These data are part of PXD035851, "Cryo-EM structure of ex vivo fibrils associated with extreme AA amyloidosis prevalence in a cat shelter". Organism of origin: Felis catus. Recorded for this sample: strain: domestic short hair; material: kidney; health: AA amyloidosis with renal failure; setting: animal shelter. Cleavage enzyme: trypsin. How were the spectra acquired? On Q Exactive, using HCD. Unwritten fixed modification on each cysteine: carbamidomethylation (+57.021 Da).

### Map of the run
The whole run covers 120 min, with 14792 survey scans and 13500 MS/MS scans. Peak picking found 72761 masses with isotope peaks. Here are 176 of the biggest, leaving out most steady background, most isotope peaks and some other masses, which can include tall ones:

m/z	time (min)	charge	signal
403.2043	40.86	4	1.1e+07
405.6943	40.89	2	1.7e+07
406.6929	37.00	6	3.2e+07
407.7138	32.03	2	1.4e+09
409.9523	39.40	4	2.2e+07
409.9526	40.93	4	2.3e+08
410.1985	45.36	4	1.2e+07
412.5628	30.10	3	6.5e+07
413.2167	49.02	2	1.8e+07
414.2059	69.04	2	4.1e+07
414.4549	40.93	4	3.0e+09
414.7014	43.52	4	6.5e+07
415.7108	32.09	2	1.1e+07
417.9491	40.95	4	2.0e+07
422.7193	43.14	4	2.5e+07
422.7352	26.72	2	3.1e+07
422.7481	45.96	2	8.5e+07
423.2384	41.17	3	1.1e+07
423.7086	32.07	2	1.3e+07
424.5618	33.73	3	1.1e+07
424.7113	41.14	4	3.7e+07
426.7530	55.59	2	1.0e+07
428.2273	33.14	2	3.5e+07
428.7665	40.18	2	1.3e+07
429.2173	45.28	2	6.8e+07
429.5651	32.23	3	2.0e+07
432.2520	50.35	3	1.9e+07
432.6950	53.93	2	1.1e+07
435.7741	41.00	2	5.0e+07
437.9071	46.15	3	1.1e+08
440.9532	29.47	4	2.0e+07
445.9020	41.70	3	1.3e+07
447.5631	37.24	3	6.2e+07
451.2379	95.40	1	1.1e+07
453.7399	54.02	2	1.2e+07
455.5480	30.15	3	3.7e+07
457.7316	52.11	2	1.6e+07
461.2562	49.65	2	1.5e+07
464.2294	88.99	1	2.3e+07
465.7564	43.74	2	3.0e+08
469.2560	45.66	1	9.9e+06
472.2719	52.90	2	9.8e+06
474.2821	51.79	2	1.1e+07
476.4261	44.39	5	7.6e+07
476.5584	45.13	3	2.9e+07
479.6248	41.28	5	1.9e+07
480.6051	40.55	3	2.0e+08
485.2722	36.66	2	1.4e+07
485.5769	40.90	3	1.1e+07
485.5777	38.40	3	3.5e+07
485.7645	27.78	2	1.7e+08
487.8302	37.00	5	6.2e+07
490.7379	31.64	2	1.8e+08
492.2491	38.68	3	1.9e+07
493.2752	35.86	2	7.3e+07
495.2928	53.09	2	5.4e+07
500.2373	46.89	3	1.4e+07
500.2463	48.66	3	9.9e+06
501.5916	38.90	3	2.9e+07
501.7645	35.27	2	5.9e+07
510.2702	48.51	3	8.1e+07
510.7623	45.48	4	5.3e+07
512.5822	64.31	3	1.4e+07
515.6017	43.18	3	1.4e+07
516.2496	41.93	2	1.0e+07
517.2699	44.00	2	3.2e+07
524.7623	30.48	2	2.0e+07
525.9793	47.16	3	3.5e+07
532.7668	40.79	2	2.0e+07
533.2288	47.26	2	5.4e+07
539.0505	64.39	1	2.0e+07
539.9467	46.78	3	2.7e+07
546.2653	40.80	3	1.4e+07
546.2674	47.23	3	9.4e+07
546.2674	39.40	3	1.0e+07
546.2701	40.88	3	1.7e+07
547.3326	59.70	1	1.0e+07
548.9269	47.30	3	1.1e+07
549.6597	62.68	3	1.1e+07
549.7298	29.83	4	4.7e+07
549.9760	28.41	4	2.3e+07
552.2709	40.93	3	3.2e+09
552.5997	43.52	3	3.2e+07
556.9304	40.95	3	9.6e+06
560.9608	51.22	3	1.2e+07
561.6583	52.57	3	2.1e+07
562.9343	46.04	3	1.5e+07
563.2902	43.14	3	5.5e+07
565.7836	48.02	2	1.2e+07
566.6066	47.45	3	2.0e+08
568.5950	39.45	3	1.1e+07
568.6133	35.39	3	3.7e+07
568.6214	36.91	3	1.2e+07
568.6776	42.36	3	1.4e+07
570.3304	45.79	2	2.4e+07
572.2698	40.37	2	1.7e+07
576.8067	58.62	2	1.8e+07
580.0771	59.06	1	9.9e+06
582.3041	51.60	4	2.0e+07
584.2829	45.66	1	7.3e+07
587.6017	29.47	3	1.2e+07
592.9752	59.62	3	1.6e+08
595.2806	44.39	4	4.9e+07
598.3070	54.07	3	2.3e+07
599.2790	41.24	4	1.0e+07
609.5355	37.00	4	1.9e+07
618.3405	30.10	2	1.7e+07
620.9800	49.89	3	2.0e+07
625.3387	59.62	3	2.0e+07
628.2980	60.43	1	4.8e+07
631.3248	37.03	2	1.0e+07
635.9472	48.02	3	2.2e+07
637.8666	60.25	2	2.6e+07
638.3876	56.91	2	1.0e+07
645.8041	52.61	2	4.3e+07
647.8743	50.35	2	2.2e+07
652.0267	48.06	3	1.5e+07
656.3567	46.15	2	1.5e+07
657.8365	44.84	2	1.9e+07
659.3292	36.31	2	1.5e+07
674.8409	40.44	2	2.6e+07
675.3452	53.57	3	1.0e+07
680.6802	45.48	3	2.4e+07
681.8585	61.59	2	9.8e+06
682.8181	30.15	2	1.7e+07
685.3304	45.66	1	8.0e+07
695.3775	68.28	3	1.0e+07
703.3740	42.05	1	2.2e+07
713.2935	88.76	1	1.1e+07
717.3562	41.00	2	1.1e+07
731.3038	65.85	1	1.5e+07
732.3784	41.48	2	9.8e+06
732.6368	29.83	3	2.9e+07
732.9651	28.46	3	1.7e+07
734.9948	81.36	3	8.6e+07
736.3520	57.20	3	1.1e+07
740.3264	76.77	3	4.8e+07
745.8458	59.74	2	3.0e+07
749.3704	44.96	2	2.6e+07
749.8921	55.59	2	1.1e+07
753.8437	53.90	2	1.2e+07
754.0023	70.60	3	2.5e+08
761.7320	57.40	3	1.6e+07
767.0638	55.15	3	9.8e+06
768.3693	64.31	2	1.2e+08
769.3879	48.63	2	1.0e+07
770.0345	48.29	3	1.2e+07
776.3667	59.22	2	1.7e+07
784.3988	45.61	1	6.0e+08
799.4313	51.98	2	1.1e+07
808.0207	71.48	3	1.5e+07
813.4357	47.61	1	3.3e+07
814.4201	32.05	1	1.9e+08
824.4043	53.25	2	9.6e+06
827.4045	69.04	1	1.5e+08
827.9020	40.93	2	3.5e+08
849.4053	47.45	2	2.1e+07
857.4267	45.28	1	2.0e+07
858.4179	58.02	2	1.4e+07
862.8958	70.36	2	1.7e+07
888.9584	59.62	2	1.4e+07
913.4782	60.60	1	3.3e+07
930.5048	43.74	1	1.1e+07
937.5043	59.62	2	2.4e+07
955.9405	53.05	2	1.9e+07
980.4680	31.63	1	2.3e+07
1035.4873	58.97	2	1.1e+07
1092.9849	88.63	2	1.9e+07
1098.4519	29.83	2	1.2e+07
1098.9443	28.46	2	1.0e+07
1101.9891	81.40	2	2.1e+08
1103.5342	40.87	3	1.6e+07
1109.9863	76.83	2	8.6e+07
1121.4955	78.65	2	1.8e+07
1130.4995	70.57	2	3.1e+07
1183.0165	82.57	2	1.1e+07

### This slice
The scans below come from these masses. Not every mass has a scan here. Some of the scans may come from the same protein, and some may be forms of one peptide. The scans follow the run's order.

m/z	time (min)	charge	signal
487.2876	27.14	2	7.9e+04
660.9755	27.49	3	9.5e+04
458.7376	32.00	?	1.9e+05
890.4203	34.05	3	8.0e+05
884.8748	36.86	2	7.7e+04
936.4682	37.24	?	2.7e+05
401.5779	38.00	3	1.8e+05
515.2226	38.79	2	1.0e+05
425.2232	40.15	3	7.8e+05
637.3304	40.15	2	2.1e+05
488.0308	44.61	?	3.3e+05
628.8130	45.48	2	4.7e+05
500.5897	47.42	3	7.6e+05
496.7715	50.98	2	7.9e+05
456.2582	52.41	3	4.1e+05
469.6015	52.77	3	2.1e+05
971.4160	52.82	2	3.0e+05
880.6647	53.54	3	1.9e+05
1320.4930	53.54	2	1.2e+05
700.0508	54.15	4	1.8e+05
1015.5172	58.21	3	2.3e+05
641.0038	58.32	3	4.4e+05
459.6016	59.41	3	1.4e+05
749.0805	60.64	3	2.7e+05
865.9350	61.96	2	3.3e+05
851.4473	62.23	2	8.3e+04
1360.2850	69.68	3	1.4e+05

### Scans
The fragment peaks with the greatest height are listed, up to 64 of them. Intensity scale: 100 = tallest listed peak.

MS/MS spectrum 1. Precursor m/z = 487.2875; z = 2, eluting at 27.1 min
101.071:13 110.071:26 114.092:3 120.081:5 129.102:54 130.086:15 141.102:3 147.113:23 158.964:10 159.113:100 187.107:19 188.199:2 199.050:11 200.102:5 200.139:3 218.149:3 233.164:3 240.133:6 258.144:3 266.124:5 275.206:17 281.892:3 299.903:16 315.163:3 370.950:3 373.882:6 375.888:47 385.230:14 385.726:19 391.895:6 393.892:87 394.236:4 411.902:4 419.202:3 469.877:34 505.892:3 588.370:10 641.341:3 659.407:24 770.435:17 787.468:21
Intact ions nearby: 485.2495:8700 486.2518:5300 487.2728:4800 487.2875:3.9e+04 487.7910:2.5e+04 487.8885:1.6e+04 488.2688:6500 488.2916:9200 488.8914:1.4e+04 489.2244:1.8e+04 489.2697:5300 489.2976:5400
Candidates:
1) SVQAALEKK | 0.99
Fragment assignments:
y1 +K: 147.11
y2 +K: 275.21
y5 +ALE: 588.37
y6 +A: 659.41
y7 +Q: 787.47
y7²⁺: 394.24
b2 +SV: 187.11
b3 +Q: 315.16
y1-H2O: 129.10
y1-NH3: 130.09
y7-NH3: 770.44
y7-H2O²⁺: 385.23
y7-NH3²⁺: 385.73
a2: 159.11
internal-QA: 200.10
internal-EK-H2O: 240.13
internal-EK: 258.14
Q immonium: 101.07

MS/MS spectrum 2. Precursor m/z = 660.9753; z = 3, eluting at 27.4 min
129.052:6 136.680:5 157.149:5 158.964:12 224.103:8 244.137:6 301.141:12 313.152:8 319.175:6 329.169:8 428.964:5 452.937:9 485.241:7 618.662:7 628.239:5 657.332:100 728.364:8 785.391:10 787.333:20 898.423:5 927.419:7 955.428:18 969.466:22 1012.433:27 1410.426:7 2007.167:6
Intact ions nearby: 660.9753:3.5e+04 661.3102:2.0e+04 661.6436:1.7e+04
Candidates:
1) NGDRGETGPAGPSGAP(+15.99)GPAGSR | 0.35
2) none of these | 0.65
Fragment assignments:
y3 +GSR: 319.18
y5²⁺ +PA: 244.14
y7 +P(+15.99)G: 657.33
y7²⁺: 329.17
y8 +A: 728.36
y9 +G: 785.39
y11 +PS: 969.47
y11²⁺: 485.24
b8: 787.33
b10 +PA: 955.43
b11 +G: 1012.43
internal-AGPS: 313.15

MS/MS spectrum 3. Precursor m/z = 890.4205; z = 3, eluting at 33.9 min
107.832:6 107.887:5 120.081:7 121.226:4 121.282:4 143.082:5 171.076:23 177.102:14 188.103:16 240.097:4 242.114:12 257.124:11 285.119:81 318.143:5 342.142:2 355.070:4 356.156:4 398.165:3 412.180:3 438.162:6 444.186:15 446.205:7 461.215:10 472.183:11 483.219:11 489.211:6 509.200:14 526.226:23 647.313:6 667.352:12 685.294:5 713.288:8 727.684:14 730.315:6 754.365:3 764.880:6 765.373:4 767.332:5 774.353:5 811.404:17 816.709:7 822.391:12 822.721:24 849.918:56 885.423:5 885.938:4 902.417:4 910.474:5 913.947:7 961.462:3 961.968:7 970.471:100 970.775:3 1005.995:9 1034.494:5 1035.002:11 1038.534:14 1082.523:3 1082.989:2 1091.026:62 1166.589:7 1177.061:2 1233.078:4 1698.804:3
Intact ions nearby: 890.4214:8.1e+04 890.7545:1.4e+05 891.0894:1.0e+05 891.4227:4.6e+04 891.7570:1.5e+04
Candidates:
1) GFP(+15.99)GNP(+15.99)GAP(+15.99)GAP(+15.99)GPAGHQGAVGSP(+15.99)GPAGPR | 0.65
2) none of these | 0.35
Fragment assignments:
y7: 667.35
y9 +GS: 811.40
y10 +V: 910.47
y12 +GA: 1038.53
y13 +Q: 1166.59
y17²⁺: 764.88
y19²⁺ +P(+15.99)G: 849.92
y21²⁺ +GA: 913.95
y22²⁺ +P(+15.99): 970.47
y23²⁺ +A: 1006.00
y24²⁺ +G: 1034.49
y25²⁺ +P(+15.99): 1091.03
y28²⁺ +P(+15.99)GN: 1233.08
y28³⁺: 822.39
b3 +GFP(+15.99): 318.14
b5 +GN: 489.21
b8 +P(+15.99)GA: 730.32
y22-H2O²⁺: 961.46
y22-NH3²⁺: 961.97
y25-NH3²⁺: 1082.52
b5-NH3: 472.18
b8-NH3: 713.29
a2: 177.10
a5: 461.22
internal-P(+15.99)G-CO: 143.08
internal-P(+15.99)G: 171.08
internal-P(+15.99)GA: 242.11
internal-QGA: 257.12
internal-P(+15.99)GN: 285.12
internal-GNP(+15.99)G: 342.14
internal-NP(+15.99)GA: 356.16
internal-P(+15.99)GNP(+15.99): 398.17
internal-P(+15.99)GAP(+15.99)G: 412.18
internal-P(+15.99)GAP(+15.99)GA: 483.22
internal-P(+15.99)GNP(+15.99)GA: 526.23
F immonium: 120.08
y28³⁺ 13C: 822.72
y24²⁺ 13C: 1035.00

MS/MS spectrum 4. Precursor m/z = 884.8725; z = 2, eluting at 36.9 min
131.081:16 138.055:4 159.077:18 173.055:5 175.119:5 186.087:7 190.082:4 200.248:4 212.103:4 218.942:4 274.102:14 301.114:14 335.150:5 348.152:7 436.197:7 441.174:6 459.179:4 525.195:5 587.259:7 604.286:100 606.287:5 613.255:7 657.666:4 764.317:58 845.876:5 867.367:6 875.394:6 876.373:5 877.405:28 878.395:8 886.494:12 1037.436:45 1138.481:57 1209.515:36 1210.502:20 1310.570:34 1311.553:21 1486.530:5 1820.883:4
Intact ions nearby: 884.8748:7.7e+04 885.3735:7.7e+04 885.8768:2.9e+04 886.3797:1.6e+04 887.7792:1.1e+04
Candidates:
1) SADGQTATCLCPATCR | 0.99
Fragment assignments:
y1 +R: 175.12
y2 +C: 335.15
y3 +T: 436.20
y5 +PA: 604.29
y6 +C: 764.32
y7 +L: 877.41
y8 +C: 1037.44
y9 +T: 1138.48
y10 +A: 1209.52
y11 +T: 1310.57
b2 +SA: 159.08
b3 +D: 274.10
b5 +GQ: 459.18
y5-NH3: 587.26
b5-H2O: 441.17
b7-H2O: 613.26
a2: 131.08
internal-DG: 173.06
internal-GQ: 186.09
internal-DGQ: 301.11

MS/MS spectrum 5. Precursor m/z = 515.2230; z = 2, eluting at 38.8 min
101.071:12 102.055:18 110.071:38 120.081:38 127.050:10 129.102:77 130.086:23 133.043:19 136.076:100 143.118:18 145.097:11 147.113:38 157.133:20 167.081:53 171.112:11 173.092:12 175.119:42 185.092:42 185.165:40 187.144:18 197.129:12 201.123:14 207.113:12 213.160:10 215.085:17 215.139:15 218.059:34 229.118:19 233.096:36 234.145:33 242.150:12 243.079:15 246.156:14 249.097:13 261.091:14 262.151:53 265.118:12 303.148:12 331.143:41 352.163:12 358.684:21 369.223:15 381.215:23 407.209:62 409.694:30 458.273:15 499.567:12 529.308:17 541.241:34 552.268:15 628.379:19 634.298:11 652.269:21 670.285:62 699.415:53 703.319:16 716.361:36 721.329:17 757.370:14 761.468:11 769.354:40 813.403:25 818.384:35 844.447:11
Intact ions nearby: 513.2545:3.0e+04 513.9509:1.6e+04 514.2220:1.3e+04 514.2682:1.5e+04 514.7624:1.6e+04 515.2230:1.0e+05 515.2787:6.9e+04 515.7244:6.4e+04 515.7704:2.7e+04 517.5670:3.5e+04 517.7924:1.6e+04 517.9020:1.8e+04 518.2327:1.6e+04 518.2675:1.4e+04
Candidates:
1) EMVECFSK | 0.99
Fragment assignments:
y1 +K: 147.11
y2 +S: 234.15
y3 +F: 381.22
y4 +C: 541.24
y5 +E: 670.29
y6 +V: 769.35
b2 +EM: 261.09
y1-H2O: 129.10
y1-NH3: 130.09
y5-H2O: 652.27
b2-H2O: 243.08
a1: 102.06
a2: 233.10
F immonium: 120.08
C(cam) immonium: 133.04

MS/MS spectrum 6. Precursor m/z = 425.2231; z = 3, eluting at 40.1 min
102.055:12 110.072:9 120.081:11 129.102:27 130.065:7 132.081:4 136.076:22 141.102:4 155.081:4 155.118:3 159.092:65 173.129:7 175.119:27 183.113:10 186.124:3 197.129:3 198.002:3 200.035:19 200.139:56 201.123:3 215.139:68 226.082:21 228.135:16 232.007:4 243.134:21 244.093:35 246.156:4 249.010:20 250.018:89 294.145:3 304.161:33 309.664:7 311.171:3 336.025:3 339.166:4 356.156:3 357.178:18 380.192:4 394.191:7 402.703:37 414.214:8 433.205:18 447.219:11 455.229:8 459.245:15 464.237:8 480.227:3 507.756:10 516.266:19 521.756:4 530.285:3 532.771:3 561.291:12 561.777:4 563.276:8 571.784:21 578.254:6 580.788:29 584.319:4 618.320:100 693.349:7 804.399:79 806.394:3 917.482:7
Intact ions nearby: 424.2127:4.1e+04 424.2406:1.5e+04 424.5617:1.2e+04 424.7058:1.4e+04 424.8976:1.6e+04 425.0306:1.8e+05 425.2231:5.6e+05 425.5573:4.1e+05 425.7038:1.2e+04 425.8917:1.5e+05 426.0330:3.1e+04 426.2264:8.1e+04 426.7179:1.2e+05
Candidates:
1) LENLWGKEER | 0.99
Fragment assignments:
y1 +R: 175.12
y2 +E: 304.16
y3 +E: 433.21
y5 +GK: 618.32
y5²⁺: 309.66
y6 +W: 804.40
y6²⁺: 402.70
y7 +L: 917.48
y7²⁺: 459.25
y8²⁺ +N: 516.27
y9²⁺ +E: 580.79
b2 +LE: 243.13
b3 +N: 357.18
y6-NH3²⁺: 394.19
y8-NH3²⁺: 507.76
y9-H2O²⁺: 571.78
b3-H2O: 339.17
a2: 215.14
internal-GK: 186.12
internal-NL-CO: 200.14
internal-EN-H2O: 226.08
internal-NL: 228.14
internal-EN: 244.09
internal-NLW: 414.21
E immonium: 102.06
W immonium: 159.09

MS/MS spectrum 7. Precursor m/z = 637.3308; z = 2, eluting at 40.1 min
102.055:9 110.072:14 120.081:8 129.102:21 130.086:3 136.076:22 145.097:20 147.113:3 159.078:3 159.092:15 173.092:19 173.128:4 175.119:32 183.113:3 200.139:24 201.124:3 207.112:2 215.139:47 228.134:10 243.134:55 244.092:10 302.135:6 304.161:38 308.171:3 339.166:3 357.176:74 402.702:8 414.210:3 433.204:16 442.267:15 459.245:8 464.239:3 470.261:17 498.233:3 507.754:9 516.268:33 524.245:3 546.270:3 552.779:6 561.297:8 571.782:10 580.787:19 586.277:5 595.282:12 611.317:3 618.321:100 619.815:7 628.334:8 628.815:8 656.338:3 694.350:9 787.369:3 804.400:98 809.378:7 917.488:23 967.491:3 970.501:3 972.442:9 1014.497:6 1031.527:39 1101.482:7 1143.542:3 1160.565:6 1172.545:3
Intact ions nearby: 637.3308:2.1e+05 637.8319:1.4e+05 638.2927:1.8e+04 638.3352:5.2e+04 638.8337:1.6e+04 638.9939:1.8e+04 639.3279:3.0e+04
The same neutral mass as scan 6, at another charge and at about the same time. Shared peaks include scan 6's y3, y5, y6, y6²⁺, y7, y7²⁺, y8²⁺ and y9²⁺.
Candidates:
1) LENLWGKEER | 0.99
Fragment assignments:
y1 +R: 175.12
y2 +E: 304.16
y3 +E: 433.20
y4 +K: 561.30
y5 +G: 618.32
y6 +W: 804.40
y6²⁺: 402.70
y7 +L: 917.49
y7²⁺: 459.25
y8 +N: 1031.53
y8²⁺: 516.27
y9 +E: 1160.57
y9²⁺: 580.79
b2 +LE: 243.13
b3 +N: 357.18
b4 +L: 470.26
b5 +W: 656.34
b8 +GKE: 970.50
y6-NH3: 787.37
y8-NH3: 1014.50
y8-NH3²⁺: 507.75
y9-NH3: 1143.54
y9-H2O²⁺: 571.78
b3-H2O: 339.17
a2: 215.14
a4: 442.27
prec-NH3²⁺: 628.82
internal-NL-CO: 200.14
internal-NL: 228.13
internal-EN: 244.09
E immonium: 102.06
W immonium: 159.09
Probable second peptide in the scan: TAEYDVAYGER (2+), giving b2 173.09, b3 302.14, y4 524.25, y5 595.28, y6 694.35, y7 809.38, y8 972.44, y9 1101.48

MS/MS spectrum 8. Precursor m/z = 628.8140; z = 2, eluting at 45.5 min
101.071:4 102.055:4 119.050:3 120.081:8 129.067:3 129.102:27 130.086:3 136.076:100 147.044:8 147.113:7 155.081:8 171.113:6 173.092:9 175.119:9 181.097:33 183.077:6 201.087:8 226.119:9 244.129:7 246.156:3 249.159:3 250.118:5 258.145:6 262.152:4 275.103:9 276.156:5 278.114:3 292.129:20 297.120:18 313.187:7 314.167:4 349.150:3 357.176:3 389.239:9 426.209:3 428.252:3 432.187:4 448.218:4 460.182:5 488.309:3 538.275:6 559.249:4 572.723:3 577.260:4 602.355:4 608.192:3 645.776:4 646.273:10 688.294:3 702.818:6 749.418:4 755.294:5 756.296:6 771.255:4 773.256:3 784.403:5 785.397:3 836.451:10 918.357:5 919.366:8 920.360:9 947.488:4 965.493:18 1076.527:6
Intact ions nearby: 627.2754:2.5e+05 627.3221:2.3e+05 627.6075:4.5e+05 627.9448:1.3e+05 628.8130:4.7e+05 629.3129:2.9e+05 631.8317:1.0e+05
Candidates:
1) YQESFNVIEK | 0.99
Fragment assignments:
y1 +K: 147.11
y2 +E: 276.16
y3 +I: 389.24
y4 +V: 488.31
y5 +N: 602.36
y6 +F: 749.42
y7 +S: 836.45
y8 +E: 965.49
b2 +YQ: 292.13
y1-H2O: 129.10
y1-NH3: 130.09
y2-H2O: 258.15
y8-H2O: 947.49
y9-NH3: 1076.53
y9-H2O²⁺: 538.28
b2-NH3: 275.10
internal-SFN: 349.15
internal-SFNV: 448.22
Q immonium: 101.07
E immonium: 102.06
F immonium: 120.08
Y immonium: 136.08

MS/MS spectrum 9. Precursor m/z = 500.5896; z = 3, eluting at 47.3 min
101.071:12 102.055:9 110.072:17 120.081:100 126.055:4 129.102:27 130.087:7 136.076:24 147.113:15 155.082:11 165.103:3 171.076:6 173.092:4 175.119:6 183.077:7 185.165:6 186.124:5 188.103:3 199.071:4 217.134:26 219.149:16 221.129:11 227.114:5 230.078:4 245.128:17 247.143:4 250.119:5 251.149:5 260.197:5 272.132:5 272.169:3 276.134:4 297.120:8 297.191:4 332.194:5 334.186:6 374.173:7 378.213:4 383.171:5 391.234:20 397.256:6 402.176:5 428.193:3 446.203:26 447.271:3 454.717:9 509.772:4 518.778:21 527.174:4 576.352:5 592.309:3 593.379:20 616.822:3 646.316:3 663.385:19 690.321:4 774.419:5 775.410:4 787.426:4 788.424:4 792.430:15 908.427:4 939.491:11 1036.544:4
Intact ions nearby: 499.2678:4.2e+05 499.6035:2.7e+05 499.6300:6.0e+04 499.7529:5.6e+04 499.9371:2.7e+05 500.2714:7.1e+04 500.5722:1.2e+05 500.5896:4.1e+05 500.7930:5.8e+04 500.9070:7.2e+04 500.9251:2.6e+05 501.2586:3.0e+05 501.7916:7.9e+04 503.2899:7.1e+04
Candidates:
1) QSTFPFESGKPFK | 0.99
Fragment assignments:
y1 +K: 147.11
y3 +PF: 391.23
y5 +GK: 576.35
y6 +S: 663.39
y6²⁺: 332.19
y7 +E: 792.43
y8 +F: 939.49
y9 +P: 1036.54
y9²⁺: 518.78
y10²⁺ +F: 592.31
y1-H2O: 129.10
y1-NH3: 130.09
y7-H2O: 774.42
y9-H2O²⁺: 509.77
b2-NH3: 199.07
b4-H2O: 446.20
b6-H2O: 690.32
a1: 101.07
a2: 188.10
internal-GK: 186.12
internal-FP-CO: 217.13
internal-FP: 245.13
internal-PFE: 374.17
internal-PFESGK: 646.32
E immonium: 102.06
F immonium: 120.08

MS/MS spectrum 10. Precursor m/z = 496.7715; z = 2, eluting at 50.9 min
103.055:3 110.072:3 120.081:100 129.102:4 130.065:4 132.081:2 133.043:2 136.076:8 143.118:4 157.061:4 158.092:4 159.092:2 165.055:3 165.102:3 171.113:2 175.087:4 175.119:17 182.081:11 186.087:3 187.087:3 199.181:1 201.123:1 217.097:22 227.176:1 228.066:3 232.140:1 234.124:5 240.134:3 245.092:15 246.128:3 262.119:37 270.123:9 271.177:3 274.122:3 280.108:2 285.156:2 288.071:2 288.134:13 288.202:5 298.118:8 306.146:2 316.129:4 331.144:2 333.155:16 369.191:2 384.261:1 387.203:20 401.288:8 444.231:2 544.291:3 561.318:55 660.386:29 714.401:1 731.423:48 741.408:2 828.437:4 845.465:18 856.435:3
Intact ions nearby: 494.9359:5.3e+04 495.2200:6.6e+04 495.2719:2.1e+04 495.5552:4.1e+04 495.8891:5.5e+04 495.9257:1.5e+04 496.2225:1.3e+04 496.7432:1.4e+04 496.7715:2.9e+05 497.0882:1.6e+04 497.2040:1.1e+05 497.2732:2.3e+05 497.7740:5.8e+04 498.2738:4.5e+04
Candidates:
1) FNAVCLIR | 0.99
Fragment assignments:
y1 +R: 175.12
y2 +I: 288.20
y3 +L: 401.29
y4 +C: 561.32
y5 +V: 660.39
y6 +A: 731.42
y7 +N: 845.47
b2 +FN: 262.12
b3 +A: 333.16
y1-NH3: 158.09
y2-NH3: 271.18
y3-NH3: 384.26
y4-NH3: 544.29
y6-NH3: 714.40
y7-NH3: 828.44
b2-NH3: 245.09
b3-NH3: 316.13
a2: 234.12
internal-AV-CO: 143.12
internal-AV: 171.11
internal-NA: 186.09
internal-LI-CO: 199.18
internal-LI: 227.18
internal-CL-CO: 246.13
internal-CL: 274.12
internal-NAV: 285.16
internal-AVC: 331.14
internal-CLI: 387.20
internal-AVCL: 444.23
F immonium: 120.08
C(cam) immonium: 133.04

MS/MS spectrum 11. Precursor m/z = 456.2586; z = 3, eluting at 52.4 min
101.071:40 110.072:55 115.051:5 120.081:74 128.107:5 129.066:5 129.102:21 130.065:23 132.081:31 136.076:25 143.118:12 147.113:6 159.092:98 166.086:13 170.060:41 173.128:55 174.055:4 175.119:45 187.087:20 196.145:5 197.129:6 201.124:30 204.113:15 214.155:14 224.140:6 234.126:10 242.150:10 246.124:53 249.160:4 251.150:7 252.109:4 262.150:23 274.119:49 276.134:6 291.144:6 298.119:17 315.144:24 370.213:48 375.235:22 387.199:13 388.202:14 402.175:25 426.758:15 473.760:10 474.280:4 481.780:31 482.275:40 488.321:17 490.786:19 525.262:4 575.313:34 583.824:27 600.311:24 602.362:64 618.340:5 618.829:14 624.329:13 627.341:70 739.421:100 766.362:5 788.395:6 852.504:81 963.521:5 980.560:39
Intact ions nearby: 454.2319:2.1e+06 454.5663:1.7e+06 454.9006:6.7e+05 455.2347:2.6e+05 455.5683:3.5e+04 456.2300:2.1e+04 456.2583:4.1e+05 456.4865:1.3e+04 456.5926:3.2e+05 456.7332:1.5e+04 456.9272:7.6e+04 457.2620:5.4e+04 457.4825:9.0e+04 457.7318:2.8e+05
Candidates:
1) ISWQLHNLISR | 0.99
Fragment assignments:
y1 +R: 175.12
y2 +S: 262.15
y3 +I: 375.24
y4 +L: 488.32
y5 +N: 602.36
y6 +H: 739.42
y6²⁺: 370.21
y7 +L: 852.50
y7²⁺: 426.76
y8 +Q: 980.56
y8²⁺: 490.79
y9²⁺ +W: 583.82
y10²⁺ +S: 627.34
b2 +IS: 201.12
b3 +W: 387.20
y8-H2O²⁺: 481.78
y8-NH3²⁺: 482.28
y9-NH3²⁺: 575.31
y10-H2O²⁺: 618.34
y10-NH3²⁺: 618.83
a2: 173.13
internal-QL-CO: 214.16
internal-QL: 242.15
internal-SW-CO: 246.12
internal-LH: 251.15
internal-HN: 252.11
internal-SW: 274.12
internal-WQ: 315.14
internal-SWQ: 402.18
Q immonium: 101.07
H immonium: 110.07
W immonium: 159.09

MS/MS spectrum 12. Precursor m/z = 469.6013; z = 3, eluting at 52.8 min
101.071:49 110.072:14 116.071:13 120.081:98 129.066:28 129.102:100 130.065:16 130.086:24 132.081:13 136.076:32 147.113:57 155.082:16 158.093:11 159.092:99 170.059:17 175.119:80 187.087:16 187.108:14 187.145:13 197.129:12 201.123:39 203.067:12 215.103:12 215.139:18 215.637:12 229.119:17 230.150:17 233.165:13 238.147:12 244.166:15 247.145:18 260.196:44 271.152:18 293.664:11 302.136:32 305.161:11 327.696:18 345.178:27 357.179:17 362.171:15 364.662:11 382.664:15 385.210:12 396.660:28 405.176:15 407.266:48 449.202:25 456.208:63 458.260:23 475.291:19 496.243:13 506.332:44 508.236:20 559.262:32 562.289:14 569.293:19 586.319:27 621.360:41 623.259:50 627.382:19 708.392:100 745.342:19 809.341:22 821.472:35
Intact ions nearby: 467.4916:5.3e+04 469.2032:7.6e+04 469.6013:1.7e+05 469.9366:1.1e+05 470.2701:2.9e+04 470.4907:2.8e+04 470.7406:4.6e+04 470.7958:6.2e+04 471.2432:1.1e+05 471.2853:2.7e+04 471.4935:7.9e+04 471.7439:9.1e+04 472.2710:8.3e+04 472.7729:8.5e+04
Candidates:
1) TKDLQLSDVFLK | 0.99
Fragment assignments:
y1 +K: 147.11
y2 +L: 260.20
y3 +F: 407.27
y4 +V: 506.33
y5 +D: 621.36
y6 +S: 708.39
y7 +L: 821.47
b2 +TK: 230.15
b3 +D: 345.18
b4 +L: 458.26
b5 +Q: 586.32
b5²⁺: 293.66
y1-H2O: 129.10
y1-NH3: 130.09
b5-NH3: 569.29
b7-NH3²⁺: 385.21
internal-SDV: 302.14
internal-DLQ: 357.18
internal-DVF: 362.17
internal-SDVF: 449.20
Q immonium: 101.07
F immonium: 120.08

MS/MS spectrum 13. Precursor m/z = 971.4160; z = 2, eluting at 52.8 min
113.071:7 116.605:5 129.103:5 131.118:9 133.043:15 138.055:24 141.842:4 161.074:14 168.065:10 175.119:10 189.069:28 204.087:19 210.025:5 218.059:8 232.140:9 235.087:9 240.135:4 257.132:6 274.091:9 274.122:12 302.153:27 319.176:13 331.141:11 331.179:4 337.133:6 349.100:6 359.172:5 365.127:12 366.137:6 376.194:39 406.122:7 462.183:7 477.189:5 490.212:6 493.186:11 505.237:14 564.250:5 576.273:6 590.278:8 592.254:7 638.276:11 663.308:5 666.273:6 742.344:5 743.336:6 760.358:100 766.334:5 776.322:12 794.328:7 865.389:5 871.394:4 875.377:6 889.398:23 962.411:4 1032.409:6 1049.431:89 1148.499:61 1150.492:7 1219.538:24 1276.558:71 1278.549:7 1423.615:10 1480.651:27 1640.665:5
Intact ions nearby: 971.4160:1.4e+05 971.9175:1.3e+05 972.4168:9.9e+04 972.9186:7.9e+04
Candidates:
1) GMLCGFGAVCEPSAEGSGR | 0.99
Fragment assignments:
y1 +R: 175.12
y2 +G: 232.14
y4 +GS: 376.19
y5 +E: 505.24
y6 +A: 576.27
y7 +S: 663.31
y8 +P: 760.36
y9 +E: 889.40
y10 +C: 1049.43
y11 +V: 1148.50
y12 +A: 1219.54
y13 +G: 1276.56
y14 +F: 1423.62
y15 +G: 1480.65
y16 +C: 1640.67
b2 +GM: 189.07
b3 +L: 302.15
b4 +C: 462.18
b6 +GF: 666.27
b8 +GA: 794.33
y8-H2O: 742.34
y8-NH3: 743.34
y9-H2O: 871.39
y10-NH3: 1032.41
b8-H2O: 776.32
a2: 161.07
a6: 638.28
a8: 766.33
prec-H2O²⁺: 962.41
internal-CG: 218.06
internal-LC: 274.12
internal-LCG: 331.14
internal-CGF: 365.13
C(cam) immonium: 133.04

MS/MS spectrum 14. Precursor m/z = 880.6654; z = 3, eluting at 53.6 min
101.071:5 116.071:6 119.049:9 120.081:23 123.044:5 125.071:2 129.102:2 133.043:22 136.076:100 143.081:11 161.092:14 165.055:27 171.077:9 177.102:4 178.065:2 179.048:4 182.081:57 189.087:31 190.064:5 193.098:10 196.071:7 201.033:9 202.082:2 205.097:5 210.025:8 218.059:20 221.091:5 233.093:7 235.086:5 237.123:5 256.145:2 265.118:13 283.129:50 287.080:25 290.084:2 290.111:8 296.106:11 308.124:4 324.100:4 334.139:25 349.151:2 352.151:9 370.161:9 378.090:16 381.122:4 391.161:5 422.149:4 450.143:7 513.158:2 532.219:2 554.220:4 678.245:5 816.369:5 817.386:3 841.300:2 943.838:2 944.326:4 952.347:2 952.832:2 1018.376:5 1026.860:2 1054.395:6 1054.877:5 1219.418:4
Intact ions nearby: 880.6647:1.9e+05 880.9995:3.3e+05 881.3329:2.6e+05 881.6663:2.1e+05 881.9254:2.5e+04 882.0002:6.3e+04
Candidates:
1) GCCYGGSCCRPWGSNSGFGYSTY | 0.90
Fragment assignments:
y1 +Y: 182.08
y2 +T: 283.13
y3 +S: 370.16
b2 +GC: 218.06
b3 +C: 378.09
b17²⁺: 952.35
y2-H2O: 265.12
y3-H2O: 352.15
a2: 190.06
internal-ST-CO: 161.09
internal-ST-H2O: 171.08
internal-GF-CO: 177.10
internal-ST: 189.09
internal-YG-CO: 193.10
internal-SN: 202.08
internal-GF: 205.10
internal-YG: 221.09
internal-GYS-H2O: 290.11
internal-CY-CO: 296.11
internal-GYS: 308.12
internal-CY: 324.10
internal-SGFG: 349.15
internal-CYG: 381.12
F immonium: 120.08
C(cam) immonium: 133.04
Y immonium: 136.08

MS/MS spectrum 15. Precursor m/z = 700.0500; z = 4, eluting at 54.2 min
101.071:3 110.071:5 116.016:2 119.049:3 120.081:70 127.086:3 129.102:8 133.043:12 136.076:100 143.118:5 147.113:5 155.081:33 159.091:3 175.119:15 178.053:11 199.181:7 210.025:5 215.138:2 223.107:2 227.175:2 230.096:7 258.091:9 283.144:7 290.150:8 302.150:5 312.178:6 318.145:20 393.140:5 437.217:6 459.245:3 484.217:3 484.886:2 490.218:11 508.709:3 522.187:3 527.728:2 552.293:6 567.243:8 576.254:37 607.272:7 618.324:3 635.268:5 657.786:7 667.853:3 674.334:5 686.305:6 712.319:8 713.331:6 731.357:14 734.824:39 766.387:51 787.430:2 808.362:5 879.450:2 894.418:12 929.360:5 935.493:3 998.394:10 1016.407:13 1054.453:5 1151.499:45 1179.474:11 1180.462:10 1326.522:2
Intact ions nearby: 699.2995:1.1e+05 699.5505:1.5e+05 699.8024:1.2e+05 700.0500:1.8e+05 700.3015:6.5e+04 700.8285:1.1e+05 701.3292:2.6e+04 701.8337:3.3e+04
Candidates:
1) TRFFCCGSYFPGYPCYGTNFHR isolated at M+3 | 0.99
Fragment assignments:
y1 +R: 175.12
y2 +H: 312.18
y3 +F: 459.25
y5 +TN: 674.33
y6 +G: 731.36
y7 +Y: 894.42
y8 +C: 1054.45
y8²⁺: 527.73
y9 +P: 1151.50
y9²⁺: 576.25
y10²⁺ +Y: 657.79
y11²⁺ +G: 686.31
y12²⁺ +P: 734.82
y12³⁺: 490.22
y13²⁺ +F: 808.36
b4: 552.29
b5 +C: 712.32
b8 +CGS: 1016.41
b8²⁺: 508.71
b9 +Y: 1179.47
b10 +F: 1326.52
y9-H2O²⁺: 567.24
b8-H2O: 998.39
internal-PG-CO: 127.09
internal-PG: 155.08
internal-PC-CO: 230.10
internal-PC: 258.09
internal-FPG: 302.15
internal-PGY: 318.15
H immonium: 110.07
F immonium: 120.08
C(cam) immonium: 133.04
Y immonium: 136.08

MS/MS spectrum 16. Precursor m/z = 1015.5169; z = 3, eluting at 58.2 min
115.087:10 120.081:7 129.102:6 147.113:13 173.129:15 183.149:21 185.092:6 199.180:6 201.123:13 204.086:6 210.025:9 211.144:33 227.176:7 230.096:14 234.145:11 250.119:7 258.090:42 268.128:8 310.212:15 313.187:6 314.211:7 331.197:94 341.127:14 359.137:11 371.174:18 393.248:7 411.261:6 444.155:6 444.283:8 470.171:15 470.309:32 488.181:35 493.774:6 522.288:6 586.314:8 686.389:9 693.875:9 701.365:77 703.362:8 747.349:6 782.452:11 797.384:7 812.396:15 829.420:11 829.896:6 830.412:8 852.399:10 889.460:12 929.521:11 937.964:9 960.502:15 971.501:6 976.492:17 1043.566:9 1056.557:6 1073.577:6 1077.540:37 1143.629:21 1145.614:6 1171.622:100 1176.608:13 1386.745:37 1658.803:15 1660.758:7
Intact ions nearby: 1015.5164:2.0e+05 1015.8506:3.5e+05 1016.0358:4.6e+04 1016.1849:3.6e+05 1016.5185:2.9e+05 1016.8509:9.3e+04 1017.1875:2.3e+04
Candidates:
1) SILRPSQFGGQPCTEPLVTFQPCIPSK | 0.99
Fragment assignments:
y1 +K: 147.11
y2 +S: 234.15
y3 +P: 331.20
y4 +I: 444.28
y6 +PC: 701.37
y7 +Q: 829.42
y8 +F: 976.49
y9 +T: 1077.54
y10 +V: 1176.61
y12 +PL: 1386.75
y12²⁺: 693.88
b2 +SI: 201.12
b3 +L: 314.21
b4 +R: 470.31
b7 +PSQ: 782.45
b8 +F: 929.52
b9²⁺ +G: 493.77
b10 +G: 1043.57
b10²⁺: 522.29
b11 +Q: 1171.62
b11²⁺: 586.31
b15: 1658.80
b15²⁺: 829.90
y1-H2O: 129.10
y3-H2O: 313.19
y7-NH3: 812.40
a2: 173.13
a11: 1143.63
internal-PL-CO: 183.15
internal-PS: 185.09
internal-IL-CO: 199.18
internal-PL: 211.14
internal-IL: 227.18
internal-PC-CO: 230.10
internal-PC: 258.09
internal-PLV: 310.21
internal-PCT-H2O: 341.13
internal-PCT: 359.14
internal-PCI: 371.17
internal-PLVT: 411.26
internal-PCTE: 488.18
internal-PLVTFQ: 686.39
F immonium: 120.08

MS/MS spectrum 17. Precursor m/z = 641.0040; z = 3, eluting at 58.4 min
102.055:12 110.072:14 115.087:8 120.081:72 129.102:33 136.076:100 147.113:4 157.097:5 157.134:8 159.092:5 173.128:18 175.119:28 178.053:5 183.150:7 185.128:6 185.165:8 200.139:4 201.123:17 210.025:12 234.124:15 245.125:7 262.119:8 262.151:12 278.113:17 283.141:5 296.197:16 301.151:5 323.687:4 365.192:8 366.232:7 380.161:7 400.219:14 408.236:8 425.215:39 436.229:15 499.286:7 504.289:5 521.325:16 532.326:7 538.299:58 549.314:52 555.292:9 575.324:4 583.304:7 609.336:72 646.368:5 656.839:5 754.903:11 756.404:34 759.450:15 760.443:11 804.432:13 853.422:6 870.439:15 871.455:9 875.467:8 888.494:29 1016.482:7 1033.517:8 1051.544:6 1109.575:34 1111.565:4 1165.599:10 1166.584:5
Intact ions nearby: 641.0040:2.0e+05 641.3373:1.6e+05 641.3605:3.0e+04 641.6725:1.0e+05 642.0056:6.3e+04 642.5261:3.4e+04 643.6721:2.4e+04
Candidates:
1) ALNHLPLEYNFALYSR | 0.99
Fragment assignments:
y1 +R: 175.12
y2 +S: 262.15
y3 +Y: 425.22
y4 +L: 538.30
y5 +A: 609.34
y6 +F: 756.40
y7 +N: 870.44
y8 +Y: 1033.52
b2 +AL: 185.13
b4 +NH: 436.23
b5 +L: 549.31
b6 +P: 646.37
b6²⁺: 323.69
b7 +L: 759.45
b8 +E: 888.49
b10 +YN: 1165.60
b10²⁺: 583.30
b11²⁺ +F: 656.84
y2-NH3: 245.13
y7-NH3: 853.42
y8-NH3: 1016.48
a2: 157.13
a4: 408.24
internal-NF-CO: 234.12
internal-NF: 262.12
internal-YN: 278.11
internal-LNH: 365.19
E immonium: 102.06
H immonium: 110.07
F immonium: 120.08
Y immonium: 136.08

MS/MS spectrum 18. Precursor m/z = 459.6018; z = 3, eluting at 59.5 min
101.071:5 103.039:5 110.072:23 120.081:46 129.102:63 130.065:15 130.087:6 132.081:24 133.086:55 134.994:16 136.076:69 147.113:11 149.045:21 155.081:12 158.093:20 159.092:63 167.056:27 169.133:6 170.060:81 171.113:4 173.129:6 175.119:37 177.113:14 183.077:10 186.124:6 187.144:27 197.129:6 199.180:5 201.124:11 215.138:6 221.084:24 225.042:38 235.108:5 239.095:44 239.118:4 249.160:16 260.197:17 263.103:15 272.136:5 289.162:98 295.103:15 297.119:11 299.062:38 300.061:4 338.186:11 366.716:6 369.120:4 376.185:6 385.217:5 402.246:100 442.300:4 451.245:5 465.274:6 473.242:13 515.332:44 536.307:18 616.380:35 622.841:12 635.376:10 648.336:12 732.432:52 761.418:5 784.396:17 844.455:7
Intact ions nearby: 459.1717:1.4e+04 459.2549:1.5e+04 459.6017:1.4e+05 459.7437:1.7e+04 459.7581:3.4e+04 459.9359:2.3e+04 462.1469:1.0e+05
Candidates:
1) GKDFLSLTLLGGR | 0.99
Fragment assignments:
y1 +R: 175.12
y3 +GG: 289.16
y4 +L: 402.25
y5 +L: 515.33
y6 +T: 616.38
b2 +GK: 186.12
b6: 648.34
b7 +L: 761.42
y1-NH3: 158.09
y3-NH3: 272.14
y4-NH3: 385.22
b8-H2O: 844.46
b10-NH3²⁺: 536.31
internal-DFL: 376.19
F immonium: 120.08

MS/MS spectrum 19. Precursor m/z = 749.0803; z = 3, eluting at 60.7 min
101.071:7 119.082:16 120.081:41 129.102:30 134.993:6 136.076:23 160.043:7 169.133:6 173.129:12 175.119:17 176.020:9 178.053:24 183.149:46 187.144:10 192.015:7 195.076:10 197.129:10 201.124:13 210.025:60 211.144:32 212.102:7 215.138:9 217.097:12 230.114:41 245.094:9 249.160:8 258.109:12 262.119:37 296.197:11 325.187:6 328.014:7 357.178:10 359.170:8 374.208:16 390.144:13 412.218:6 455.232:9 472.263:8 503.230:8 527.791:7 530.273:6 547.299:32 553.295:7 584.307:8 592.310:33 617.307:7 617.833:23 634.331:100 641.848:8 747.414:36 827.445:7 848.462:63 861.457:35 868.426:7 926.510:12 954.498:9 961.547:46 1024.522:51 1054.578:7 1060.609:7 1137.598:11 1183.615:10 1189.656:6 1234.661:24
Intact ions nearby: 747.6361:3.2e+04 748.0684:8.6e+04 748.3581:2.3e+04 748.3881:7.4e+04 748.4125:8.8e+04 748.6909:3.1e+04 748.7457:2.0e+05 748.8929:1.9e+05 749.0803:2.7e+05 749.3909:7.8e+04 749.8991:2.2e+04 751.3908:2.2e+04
Candidates:
1) TQCLKPVVQEVLTISPFQR isolated at M+2 | 0.99
Fragment assignments:
y1 +R: 175.12
y4 +PFQ: 547.30
y5 +S: 634.33
y6 +I: 747.41
y6²⁺: 374.21
y7 +T: 848.46
y8 +L: 961.55
y9 +V: 1060.61
y10 +E: 1189.66
b2 +TQ: 230.11
b3 +C: 390.14
b4 +L: 503.23
b7 +KPV: 827.45
b8 +V: 926.51
b9 +Q: 1054.58
b9²⁺: 527.79
b10 +E: 1183.62
b10²⁺: 592.31
b11²⁺ +V: 641.85
y4-NH3: 530.27
y5-NH3: 617.31
b2-H2O: 212.10
internal-PV-CO: 169.13
internal-IS-CO: 173.13
internal-LT-CO: 187.14
internal-PV: 197.13
internal-IS: 201.12
internal-LT: 215.14
internal-QE: 258.11
internal-PVV: 296.20
internal-VQE: 357.18
internal-PVVQE: 553.30
Q immonium: 101.07
F immonium: 120.08

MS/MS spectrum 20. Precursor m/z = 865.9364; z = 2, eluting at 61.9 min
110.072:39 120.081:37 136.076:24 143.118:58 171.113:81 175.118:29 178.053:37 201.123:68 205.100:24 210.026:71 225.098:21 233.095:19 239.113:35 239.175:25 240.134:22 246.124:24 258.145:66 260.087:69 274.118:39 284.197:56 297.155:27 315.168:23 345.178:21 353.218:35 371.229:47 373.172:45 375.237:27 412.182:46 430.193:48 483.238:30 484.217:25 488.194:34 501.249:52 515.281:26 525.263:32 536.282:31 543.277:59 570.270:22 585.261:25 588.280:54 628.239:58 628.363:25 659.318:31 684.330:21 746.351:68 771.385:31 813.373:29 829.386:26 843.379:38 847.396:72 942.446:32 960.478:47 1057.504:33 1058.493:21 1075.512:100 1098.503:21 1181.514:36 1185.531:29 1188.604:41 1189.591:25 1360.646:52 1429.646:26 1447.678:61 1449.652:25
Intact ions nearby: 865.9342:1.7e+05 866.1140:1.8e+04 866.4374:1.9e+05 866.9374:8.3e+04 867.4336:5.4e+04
Candidates:
1) LGISGDIDLTSASHTMI | 0.99
Fragment assignments:
y4: 501.25
y5 +S: 588.28
y6 +A: 659.32
y7 +S: 746.35
y8 +T: 847.40
y9 +L: 960.48
y10 +D: 1075.51
y11 +I: 1188.60
y13 +GD: 1360.65
y14 +S: 1447.68
b2 +LG: 171.11
b3 +I: 284.20
b4 +S: 371.23
b6 +GD: 543.28
b8 +ID: 771.39
y4-H2O: 483.24
y5-H2O: 570.27
y8-H2O: 829.39
y10-H2O: 1057.50
y14-H2O: 1429.65
b4-H2O: 353.22
b6-H2O: 525.26
a2: 143.12
a6: 515.28
internal-IS: 201.12
internal-TM-CO: 205.10
internal-SH: 225.10
internal-TM: 233.10
internal-HT: 239.11
internal-GIS-H2O: 240.13
internal-GIS: 258.15
internal-SGD: 260.09
internal-GISG: 315.17
internal-ISGD: 373.17
H immonium: 110.07

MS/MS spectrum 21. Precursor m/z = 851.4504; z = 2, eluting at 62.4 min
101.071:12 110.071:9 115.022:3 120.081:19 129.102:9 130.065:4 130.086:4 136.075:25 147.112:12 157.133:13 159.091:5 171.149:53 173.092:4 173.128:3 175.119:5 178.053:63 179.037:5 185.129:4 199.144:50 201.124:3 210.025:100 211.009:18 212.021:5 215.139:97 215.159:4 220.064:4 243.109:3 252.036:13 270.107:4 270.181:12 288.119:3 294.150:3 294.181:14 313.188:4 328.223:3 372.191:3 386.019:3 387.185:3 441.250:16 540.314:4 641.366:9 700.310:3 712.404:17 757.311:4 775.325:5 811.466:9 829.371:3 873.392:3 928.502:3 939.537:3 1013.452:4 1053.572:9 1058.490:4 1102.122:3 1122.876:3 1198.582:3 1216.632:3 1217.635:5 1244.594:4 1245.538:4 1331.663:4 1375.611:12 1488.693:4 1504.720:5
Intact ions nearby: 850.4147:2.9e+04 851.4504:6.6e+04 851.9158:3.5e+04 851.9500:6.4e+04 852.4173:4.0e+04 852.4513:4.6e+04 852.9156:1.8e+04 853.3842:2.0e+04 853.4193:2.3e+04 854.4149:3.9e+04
Candidates:
1) VVATDYNQVATVFFK | 0.99
Fragment assignments:
y1 +K: 147.11
y2 +F: 294.18
y3 +F: 441.25
y4 +V: 540.31
y5 +T: 641.37
y6 +A: 712.40
y7 +V: 811.47
y8 +Q: 939.54
y9 +N: 1053.57
y10 +Y: 1216.63
y11 +D: 1331.66
b2 +VV: 199.14
b3 +A: 270.18
y1-H2O: 129.10
y1-NH3: 130.09
a2: 171.15
internal-ATD-H2O: 270.11
internal-ATD: 288.12
internal-VATD: 387.19
Q immonium: 101.07
F immonium: 120.08
Y immonium: 136.08
y10 13C: 1217.64

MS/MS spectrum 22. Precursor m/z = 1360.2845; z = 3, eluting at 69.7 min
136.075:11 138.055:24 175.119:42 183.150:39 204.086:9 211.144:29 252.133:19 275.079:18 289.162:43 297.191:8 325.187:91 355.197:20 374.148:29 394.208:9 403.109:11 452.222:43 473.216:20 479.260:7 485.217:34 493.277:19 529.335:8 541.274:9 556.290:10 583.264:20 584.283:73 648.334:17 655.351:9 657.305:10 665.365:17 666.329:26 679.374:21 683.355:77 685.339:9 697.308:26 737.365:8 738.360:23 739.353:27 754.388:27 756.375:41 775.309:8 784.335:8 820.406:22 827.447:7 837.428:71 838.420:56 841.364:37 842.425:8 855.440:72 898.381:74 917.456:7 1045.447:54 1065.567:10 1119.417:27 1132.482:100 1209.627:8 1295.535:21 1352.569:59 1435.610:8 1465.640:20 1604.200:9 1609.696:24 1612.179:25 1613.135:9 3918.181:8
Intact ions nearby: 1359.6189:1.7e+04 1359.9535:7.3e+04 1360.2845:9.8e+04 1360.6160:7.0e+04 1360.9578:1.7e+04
Candidates:
1) ATPLNCVVPLGSPLNYGYGCN(+0.98)GYGSLGYSFGGSNMYNR isolated at M+1 | 0.45
2) ATPLNCVVPLGSPLNYGYGCNGYGSLGYSFGGSNMYNR isolated at M+2 | 0.35
3) ATPLNCVVPLGSPLN(+0.98)YGYGCNGYGSLGYSFGGSNMYNR isolated at M+1 | 0.10
Fragment assignments (top candidate):
y1 +R: 175.12
y2 +N: 289.16
y3 +Y: 452.22
y4 +M: 583.26
y5 +N: 697.31
y6 +S: 784.34
y7 +G: 841.36
y8 +G: 898.38
y9 +F: 1045.45
y10 +S: 1132.48
y11 +Y: 1295.54
y12 +G: 1352.57
y13 +L: 1465.64
y15 +GS: 1609.70
y30²⁺: 1612.18
b6: 657.31
b7 +V: 756.38
b8 +V: 855.44
b10 +PL: 1065.57
b12 +GS: 1209.63
b3-H2O: 252.13
b5-H2O: 479.26
b7-H2O: 738.36
b7-NH3: 739.35
b8-H2O: 837.43
b8-NH3: 838.42
a8: 827.45
internal-PL-CO: 183.15
internal-PL: 211.14
internal-NC: 275.08
internal-PLN: 325.19
internal-PLGS: 355.20
internal-NCV: 374.15
internal-NCVV: 473.22
internal-PLNC: 485.22
internal-PLNCV: 584.28
internal-PLNCVV: 683.36
Y immonium: 136.08

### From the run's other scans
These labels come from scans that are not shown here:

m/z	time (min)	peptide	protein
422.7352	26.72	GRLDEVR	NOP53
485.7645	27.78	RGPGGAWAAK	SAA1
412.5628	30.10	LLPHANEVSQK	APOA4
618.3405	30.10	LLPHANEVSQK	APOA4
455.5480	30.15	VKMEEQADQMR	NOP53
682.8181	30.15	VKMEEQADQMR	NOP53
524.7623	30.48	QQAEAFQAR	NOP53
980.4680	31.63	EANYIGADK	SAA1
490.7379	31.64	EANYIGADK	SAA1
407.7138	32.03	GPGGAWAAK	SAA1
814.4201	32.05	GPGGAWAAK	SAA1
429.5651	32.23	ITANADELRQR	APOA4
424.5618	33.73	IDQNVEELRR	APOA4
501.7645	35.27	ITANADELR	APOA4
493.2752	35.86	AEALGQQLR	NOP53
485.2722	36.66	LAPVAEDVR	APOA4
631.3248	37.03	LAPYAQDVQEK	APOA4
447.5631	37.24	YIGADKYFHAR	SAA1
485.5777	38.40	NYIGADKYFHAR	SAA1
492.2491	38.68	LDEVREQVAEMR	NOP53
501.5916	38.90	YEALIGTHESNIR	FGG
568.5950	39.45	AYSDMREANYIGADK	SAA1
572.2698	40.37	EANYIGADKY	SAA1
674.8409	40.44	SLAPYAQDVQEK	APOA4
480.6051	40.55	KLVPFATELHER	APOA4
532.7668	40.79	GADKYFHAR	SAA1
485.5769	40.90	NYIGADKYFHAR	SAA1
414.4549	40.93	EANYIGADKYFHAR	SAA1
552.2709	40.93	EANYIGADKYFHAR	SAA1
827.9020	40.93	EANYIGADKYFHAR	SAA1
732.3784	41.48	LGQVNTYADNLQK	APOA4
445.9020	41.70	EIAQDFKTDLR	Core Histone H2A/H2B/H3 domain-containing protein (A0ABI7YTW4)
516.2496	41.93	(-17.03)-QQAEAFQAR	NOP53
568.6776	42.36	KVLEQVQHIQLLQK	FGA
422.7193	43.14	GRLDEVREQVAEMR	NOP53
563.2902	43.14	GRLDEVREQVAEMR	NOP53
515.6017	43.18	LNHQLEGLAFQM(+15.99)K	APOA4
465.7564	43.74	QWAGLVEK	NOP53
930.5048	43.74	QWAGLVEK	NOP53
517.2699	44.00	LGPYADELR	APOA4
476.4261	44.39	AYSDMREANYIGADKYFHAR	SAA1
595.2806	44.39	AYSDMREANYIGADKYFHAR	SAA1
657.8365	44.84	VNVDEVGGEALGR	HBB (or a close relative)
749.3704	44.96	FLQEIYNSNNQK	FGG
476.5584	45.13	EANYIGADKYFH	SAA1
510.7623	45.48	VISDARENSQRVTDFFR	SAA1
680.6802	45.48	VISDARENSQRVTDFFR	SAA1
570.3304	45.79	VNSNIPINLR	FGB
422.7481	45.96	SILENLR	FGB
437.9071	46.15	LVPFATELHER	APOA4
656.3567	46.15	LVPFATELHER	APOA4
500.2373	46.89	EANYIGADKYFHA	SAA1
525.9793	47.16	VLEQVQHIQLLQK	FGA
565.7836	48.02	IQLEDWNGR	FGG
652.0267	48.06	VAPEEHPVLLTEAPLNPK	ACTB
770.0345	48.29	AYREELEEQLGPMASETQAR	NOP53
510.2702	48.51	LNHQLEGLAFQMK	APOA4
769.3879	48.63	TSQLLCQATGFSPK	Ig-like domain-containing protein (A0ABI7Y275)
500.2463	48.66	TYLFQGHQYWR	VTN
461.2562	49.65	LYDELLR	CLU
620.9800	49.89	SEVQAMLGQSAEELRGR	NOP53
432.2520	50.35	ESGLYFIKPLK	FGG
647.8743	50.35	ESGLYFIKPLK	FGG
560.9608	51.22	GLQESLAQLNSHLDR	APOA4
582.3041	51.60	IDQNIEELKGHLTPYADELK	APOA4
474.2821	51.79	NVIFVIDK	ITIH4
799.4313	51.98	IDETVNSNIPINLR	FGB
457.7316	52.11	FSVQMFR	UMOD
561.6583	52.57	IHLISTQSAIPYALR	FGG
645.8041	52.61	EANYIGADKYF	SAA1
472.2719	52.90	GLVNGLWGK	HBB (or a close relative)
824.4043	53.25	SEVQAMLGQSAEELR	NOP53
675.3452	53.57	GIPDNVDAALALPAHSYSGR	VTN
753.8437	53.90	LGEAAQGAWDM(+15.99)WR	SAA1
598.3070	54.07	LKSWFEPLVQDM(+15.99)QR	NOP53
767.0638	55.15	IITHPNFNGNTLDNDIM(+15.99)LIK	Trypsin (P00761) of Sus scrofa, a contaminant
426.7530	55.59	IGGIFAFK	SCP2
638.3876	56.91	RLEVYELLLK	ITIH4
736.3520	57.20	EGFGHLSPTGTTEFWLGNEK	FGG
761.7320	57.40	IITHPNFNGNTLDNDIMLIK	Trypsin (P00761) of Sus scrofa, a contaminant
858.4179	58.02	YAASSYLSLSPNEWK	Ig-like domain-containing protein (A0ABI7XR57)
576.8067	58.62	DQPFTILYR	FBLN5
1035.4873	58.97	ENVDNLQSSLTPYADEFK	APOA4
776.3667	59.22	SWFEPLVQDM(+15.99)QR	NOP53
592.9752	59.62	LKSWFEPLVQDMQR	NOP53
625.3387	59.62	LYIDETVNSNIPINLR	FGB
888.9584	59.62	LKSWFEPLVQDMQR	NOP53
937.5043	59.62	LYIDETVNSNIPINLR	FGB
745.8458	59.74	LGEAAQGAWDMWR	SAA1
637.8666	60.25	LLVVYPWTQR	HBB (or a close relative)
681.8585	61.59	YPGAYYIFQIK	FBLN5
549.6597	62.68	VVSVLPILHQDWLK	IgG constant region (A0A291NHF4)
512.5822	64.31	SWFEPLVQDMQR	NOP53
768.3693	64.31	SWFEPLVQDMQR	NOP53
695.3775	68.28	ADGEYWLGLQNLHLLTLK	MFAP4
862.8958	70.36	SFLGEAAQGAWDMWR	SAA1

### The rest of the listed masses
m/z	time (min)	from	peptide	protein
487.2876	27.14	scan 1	SVQAALEKK	ECH1
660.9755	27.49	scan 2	NGDRGETGPAGPSGAP(+15.99)GPAGSR (only a guess)	COL3A1, if the peptide is right
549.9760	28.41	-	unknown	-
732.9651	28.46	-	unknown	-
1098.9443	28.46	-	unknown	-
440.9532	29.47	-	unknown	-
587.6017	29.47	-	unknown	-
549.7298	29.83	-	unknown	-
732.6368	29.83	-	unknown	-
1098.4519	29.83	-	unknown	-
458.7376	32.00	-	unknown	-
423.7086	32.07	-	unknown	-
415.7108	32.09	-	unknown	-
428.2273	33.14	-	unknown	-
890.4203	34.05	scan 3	GFP(+15.99)GNP(+15.99)GAP(+15.99)GAP(+15.99)GPAGHQGAVGSP(+15.99)GPAGPR (uncertain)	COL3A1, if the peptide is right
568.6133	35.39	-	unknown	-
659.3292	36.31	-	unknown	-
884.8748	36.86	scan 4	SADGQTATCLCPATCR	AGRN
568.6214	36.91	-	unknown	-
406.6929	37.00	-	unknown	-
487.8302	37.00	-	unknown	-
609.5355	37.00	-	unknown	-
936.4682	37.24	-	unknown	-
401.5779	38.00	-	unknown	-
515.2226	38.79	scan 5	EMVECFSK	ECH1
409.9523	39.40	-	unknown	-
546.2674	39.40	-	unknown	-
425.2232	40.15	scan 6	LENLWGKEER	LGALS3
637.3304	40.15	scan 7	LENLWGKEER	LGALS3
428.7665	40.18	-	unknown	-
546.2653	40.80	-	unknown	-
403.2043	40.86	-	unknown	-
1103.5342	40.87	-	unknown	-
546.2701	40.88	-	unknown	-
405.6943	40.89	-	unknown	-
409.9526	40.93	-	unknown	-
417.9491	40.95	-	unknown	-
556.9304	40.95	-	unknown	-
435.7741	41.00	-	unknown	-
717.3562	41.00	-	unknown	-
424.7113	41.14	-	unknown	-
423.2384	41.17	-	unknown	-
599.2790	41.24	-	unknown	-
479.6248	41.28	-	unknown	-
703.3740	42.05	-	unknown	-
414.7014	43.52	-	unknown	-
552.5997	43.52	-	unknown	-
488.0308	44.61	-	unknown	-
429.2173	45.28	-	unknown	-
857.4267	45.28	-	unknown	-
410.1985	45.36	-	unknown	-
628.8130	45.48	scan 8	YQESFNVIEK	ECH1
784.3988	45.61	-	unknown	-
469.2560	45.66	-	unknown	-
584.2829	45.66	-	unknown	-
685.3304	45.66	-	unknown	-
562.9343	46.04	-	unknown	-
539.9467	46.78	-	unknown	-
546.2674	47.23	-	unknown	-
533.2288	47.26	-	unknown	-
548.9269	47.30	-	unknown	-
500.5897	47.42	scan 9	QSTFPFESGKPFK	LGALS3
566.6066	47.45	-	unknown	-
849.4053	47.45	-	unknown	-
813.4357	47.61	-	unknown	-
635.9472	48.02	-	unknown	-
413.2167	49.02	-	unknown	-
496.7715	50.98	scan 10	FNAVCLIR	AGRN
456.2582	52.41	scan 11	ISWQLHNLISR	ECH1
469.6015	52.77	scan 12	TKDLQLSDVFLK	Complement component C6 (A0ABI7YTL9)
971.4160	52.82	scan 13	GMLCGFGAVCEPSAEGSGR	AGRN
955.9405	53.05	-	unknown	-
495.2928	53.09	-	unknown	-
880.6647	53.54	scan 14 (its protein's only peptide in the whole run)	GCCYGGSCCRPWGSNSGFGYSTY	KRTAP7-1 (or a close relative) (rests on one peptide)
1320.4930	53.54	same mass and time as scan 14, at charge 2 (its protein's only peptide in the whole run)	GCCYGGSCCRPWGSNSGFGYSTY	KRTAP7-1 (or a close relative) (rests on one peptide)
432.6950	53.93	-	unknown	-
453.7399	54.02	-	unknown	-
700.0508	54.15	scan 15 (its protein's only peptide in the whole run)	TRFFCCGSYFPGYPCYGTNFHR isolated at M+3	KRTAP7-1 (or a close relative) (rests on one peptide)
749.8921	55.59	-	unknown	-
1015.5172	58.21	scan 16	SILRPSQFGGQPCTEPLVTFQPCIPSK	Complement component C6 (A0ABI7YTL9)
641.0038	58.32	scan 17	ALNHLPLEYNFALYSR	Complement component C6 (A0ABI7YTL9)
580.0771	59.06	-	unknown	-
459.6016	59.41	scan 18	GKDFLSLTLLGGR	AGRN
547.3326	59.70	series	probably a PEG-type polymer or detergent, one of a series with steps of C2H4O	-
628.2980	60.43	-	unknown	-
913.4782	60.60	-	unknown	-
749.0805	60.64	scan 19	TQCLKPVVQEVLTISPFQR isolated at M+2	Complement component C6 (A0ABI7YTL9)
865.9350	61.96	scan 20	LGISGDIDLTSASHTMI	LGALS3
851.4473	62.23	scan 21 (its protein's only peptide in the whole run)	VVATDYNQVATVFFK	Lipocalin/cytosolic fatty-acid binding domain-containing protein (A0ABI7YJ76) (rests on one peptide)
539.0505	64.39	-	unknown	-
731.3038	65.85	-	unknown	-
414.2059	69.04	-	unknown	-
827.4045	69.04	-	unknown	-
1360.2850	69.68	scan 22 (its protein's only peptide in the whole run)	ATPLNCVVPLGSPLNYGYGCN(+0.98)GYGSLGYSFGGSNMYNR isolated at M+1 (uncertain)	KRTAP7-1 (or a close relative) (rests on one peptide)
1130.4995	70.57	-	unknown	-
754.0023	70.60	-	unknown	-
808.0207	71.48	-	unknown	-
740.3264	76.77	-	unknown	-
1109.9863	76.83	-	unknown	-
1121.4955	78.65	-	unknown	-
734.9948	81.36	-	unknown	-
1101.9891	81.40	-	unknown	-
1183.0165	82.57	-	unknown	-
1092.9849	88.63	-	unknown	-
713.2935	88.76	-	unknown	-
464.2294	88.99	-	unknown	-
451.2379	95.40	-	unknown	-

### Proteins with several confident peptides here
- Scans 1, 5, 8 and 11: 4 peptides of Enoyl-CoA hydratase 1 (ECH1, A0ABI8AAK7). These scans cover residues 80-87, 130-150 and 302-310 of its 320 residues.
- Scans 4, 10, 13 and 18: 4 peptides of Agrin (AGRN, A0ABI7YBZ4). These scans cover residues 69-87, 157-172, 296-303 and 1312-1324 of its 1919 residues.
- Scans 6, 7, 9 and 20: 3 peptides of Galectin (LGALS3, A0ABI7Z349). These scans cover residues 217-239 and 274-290 of its 290 residues.
- Scans 12, 16, 17 and 19: 4 peptides of Complement component C6 (C6, A0ABI7YTL9). These scans cover residues 105-131, 328-355 and 700-718 of its 932 residues.
- Scans 14, 15 and 22: 3 peptides of Keratin-associated protein 7-1 (KRTAP7-1, A0ABI7XCH8). These scans cover residues 2-23 and 27-87 of its 87 residues.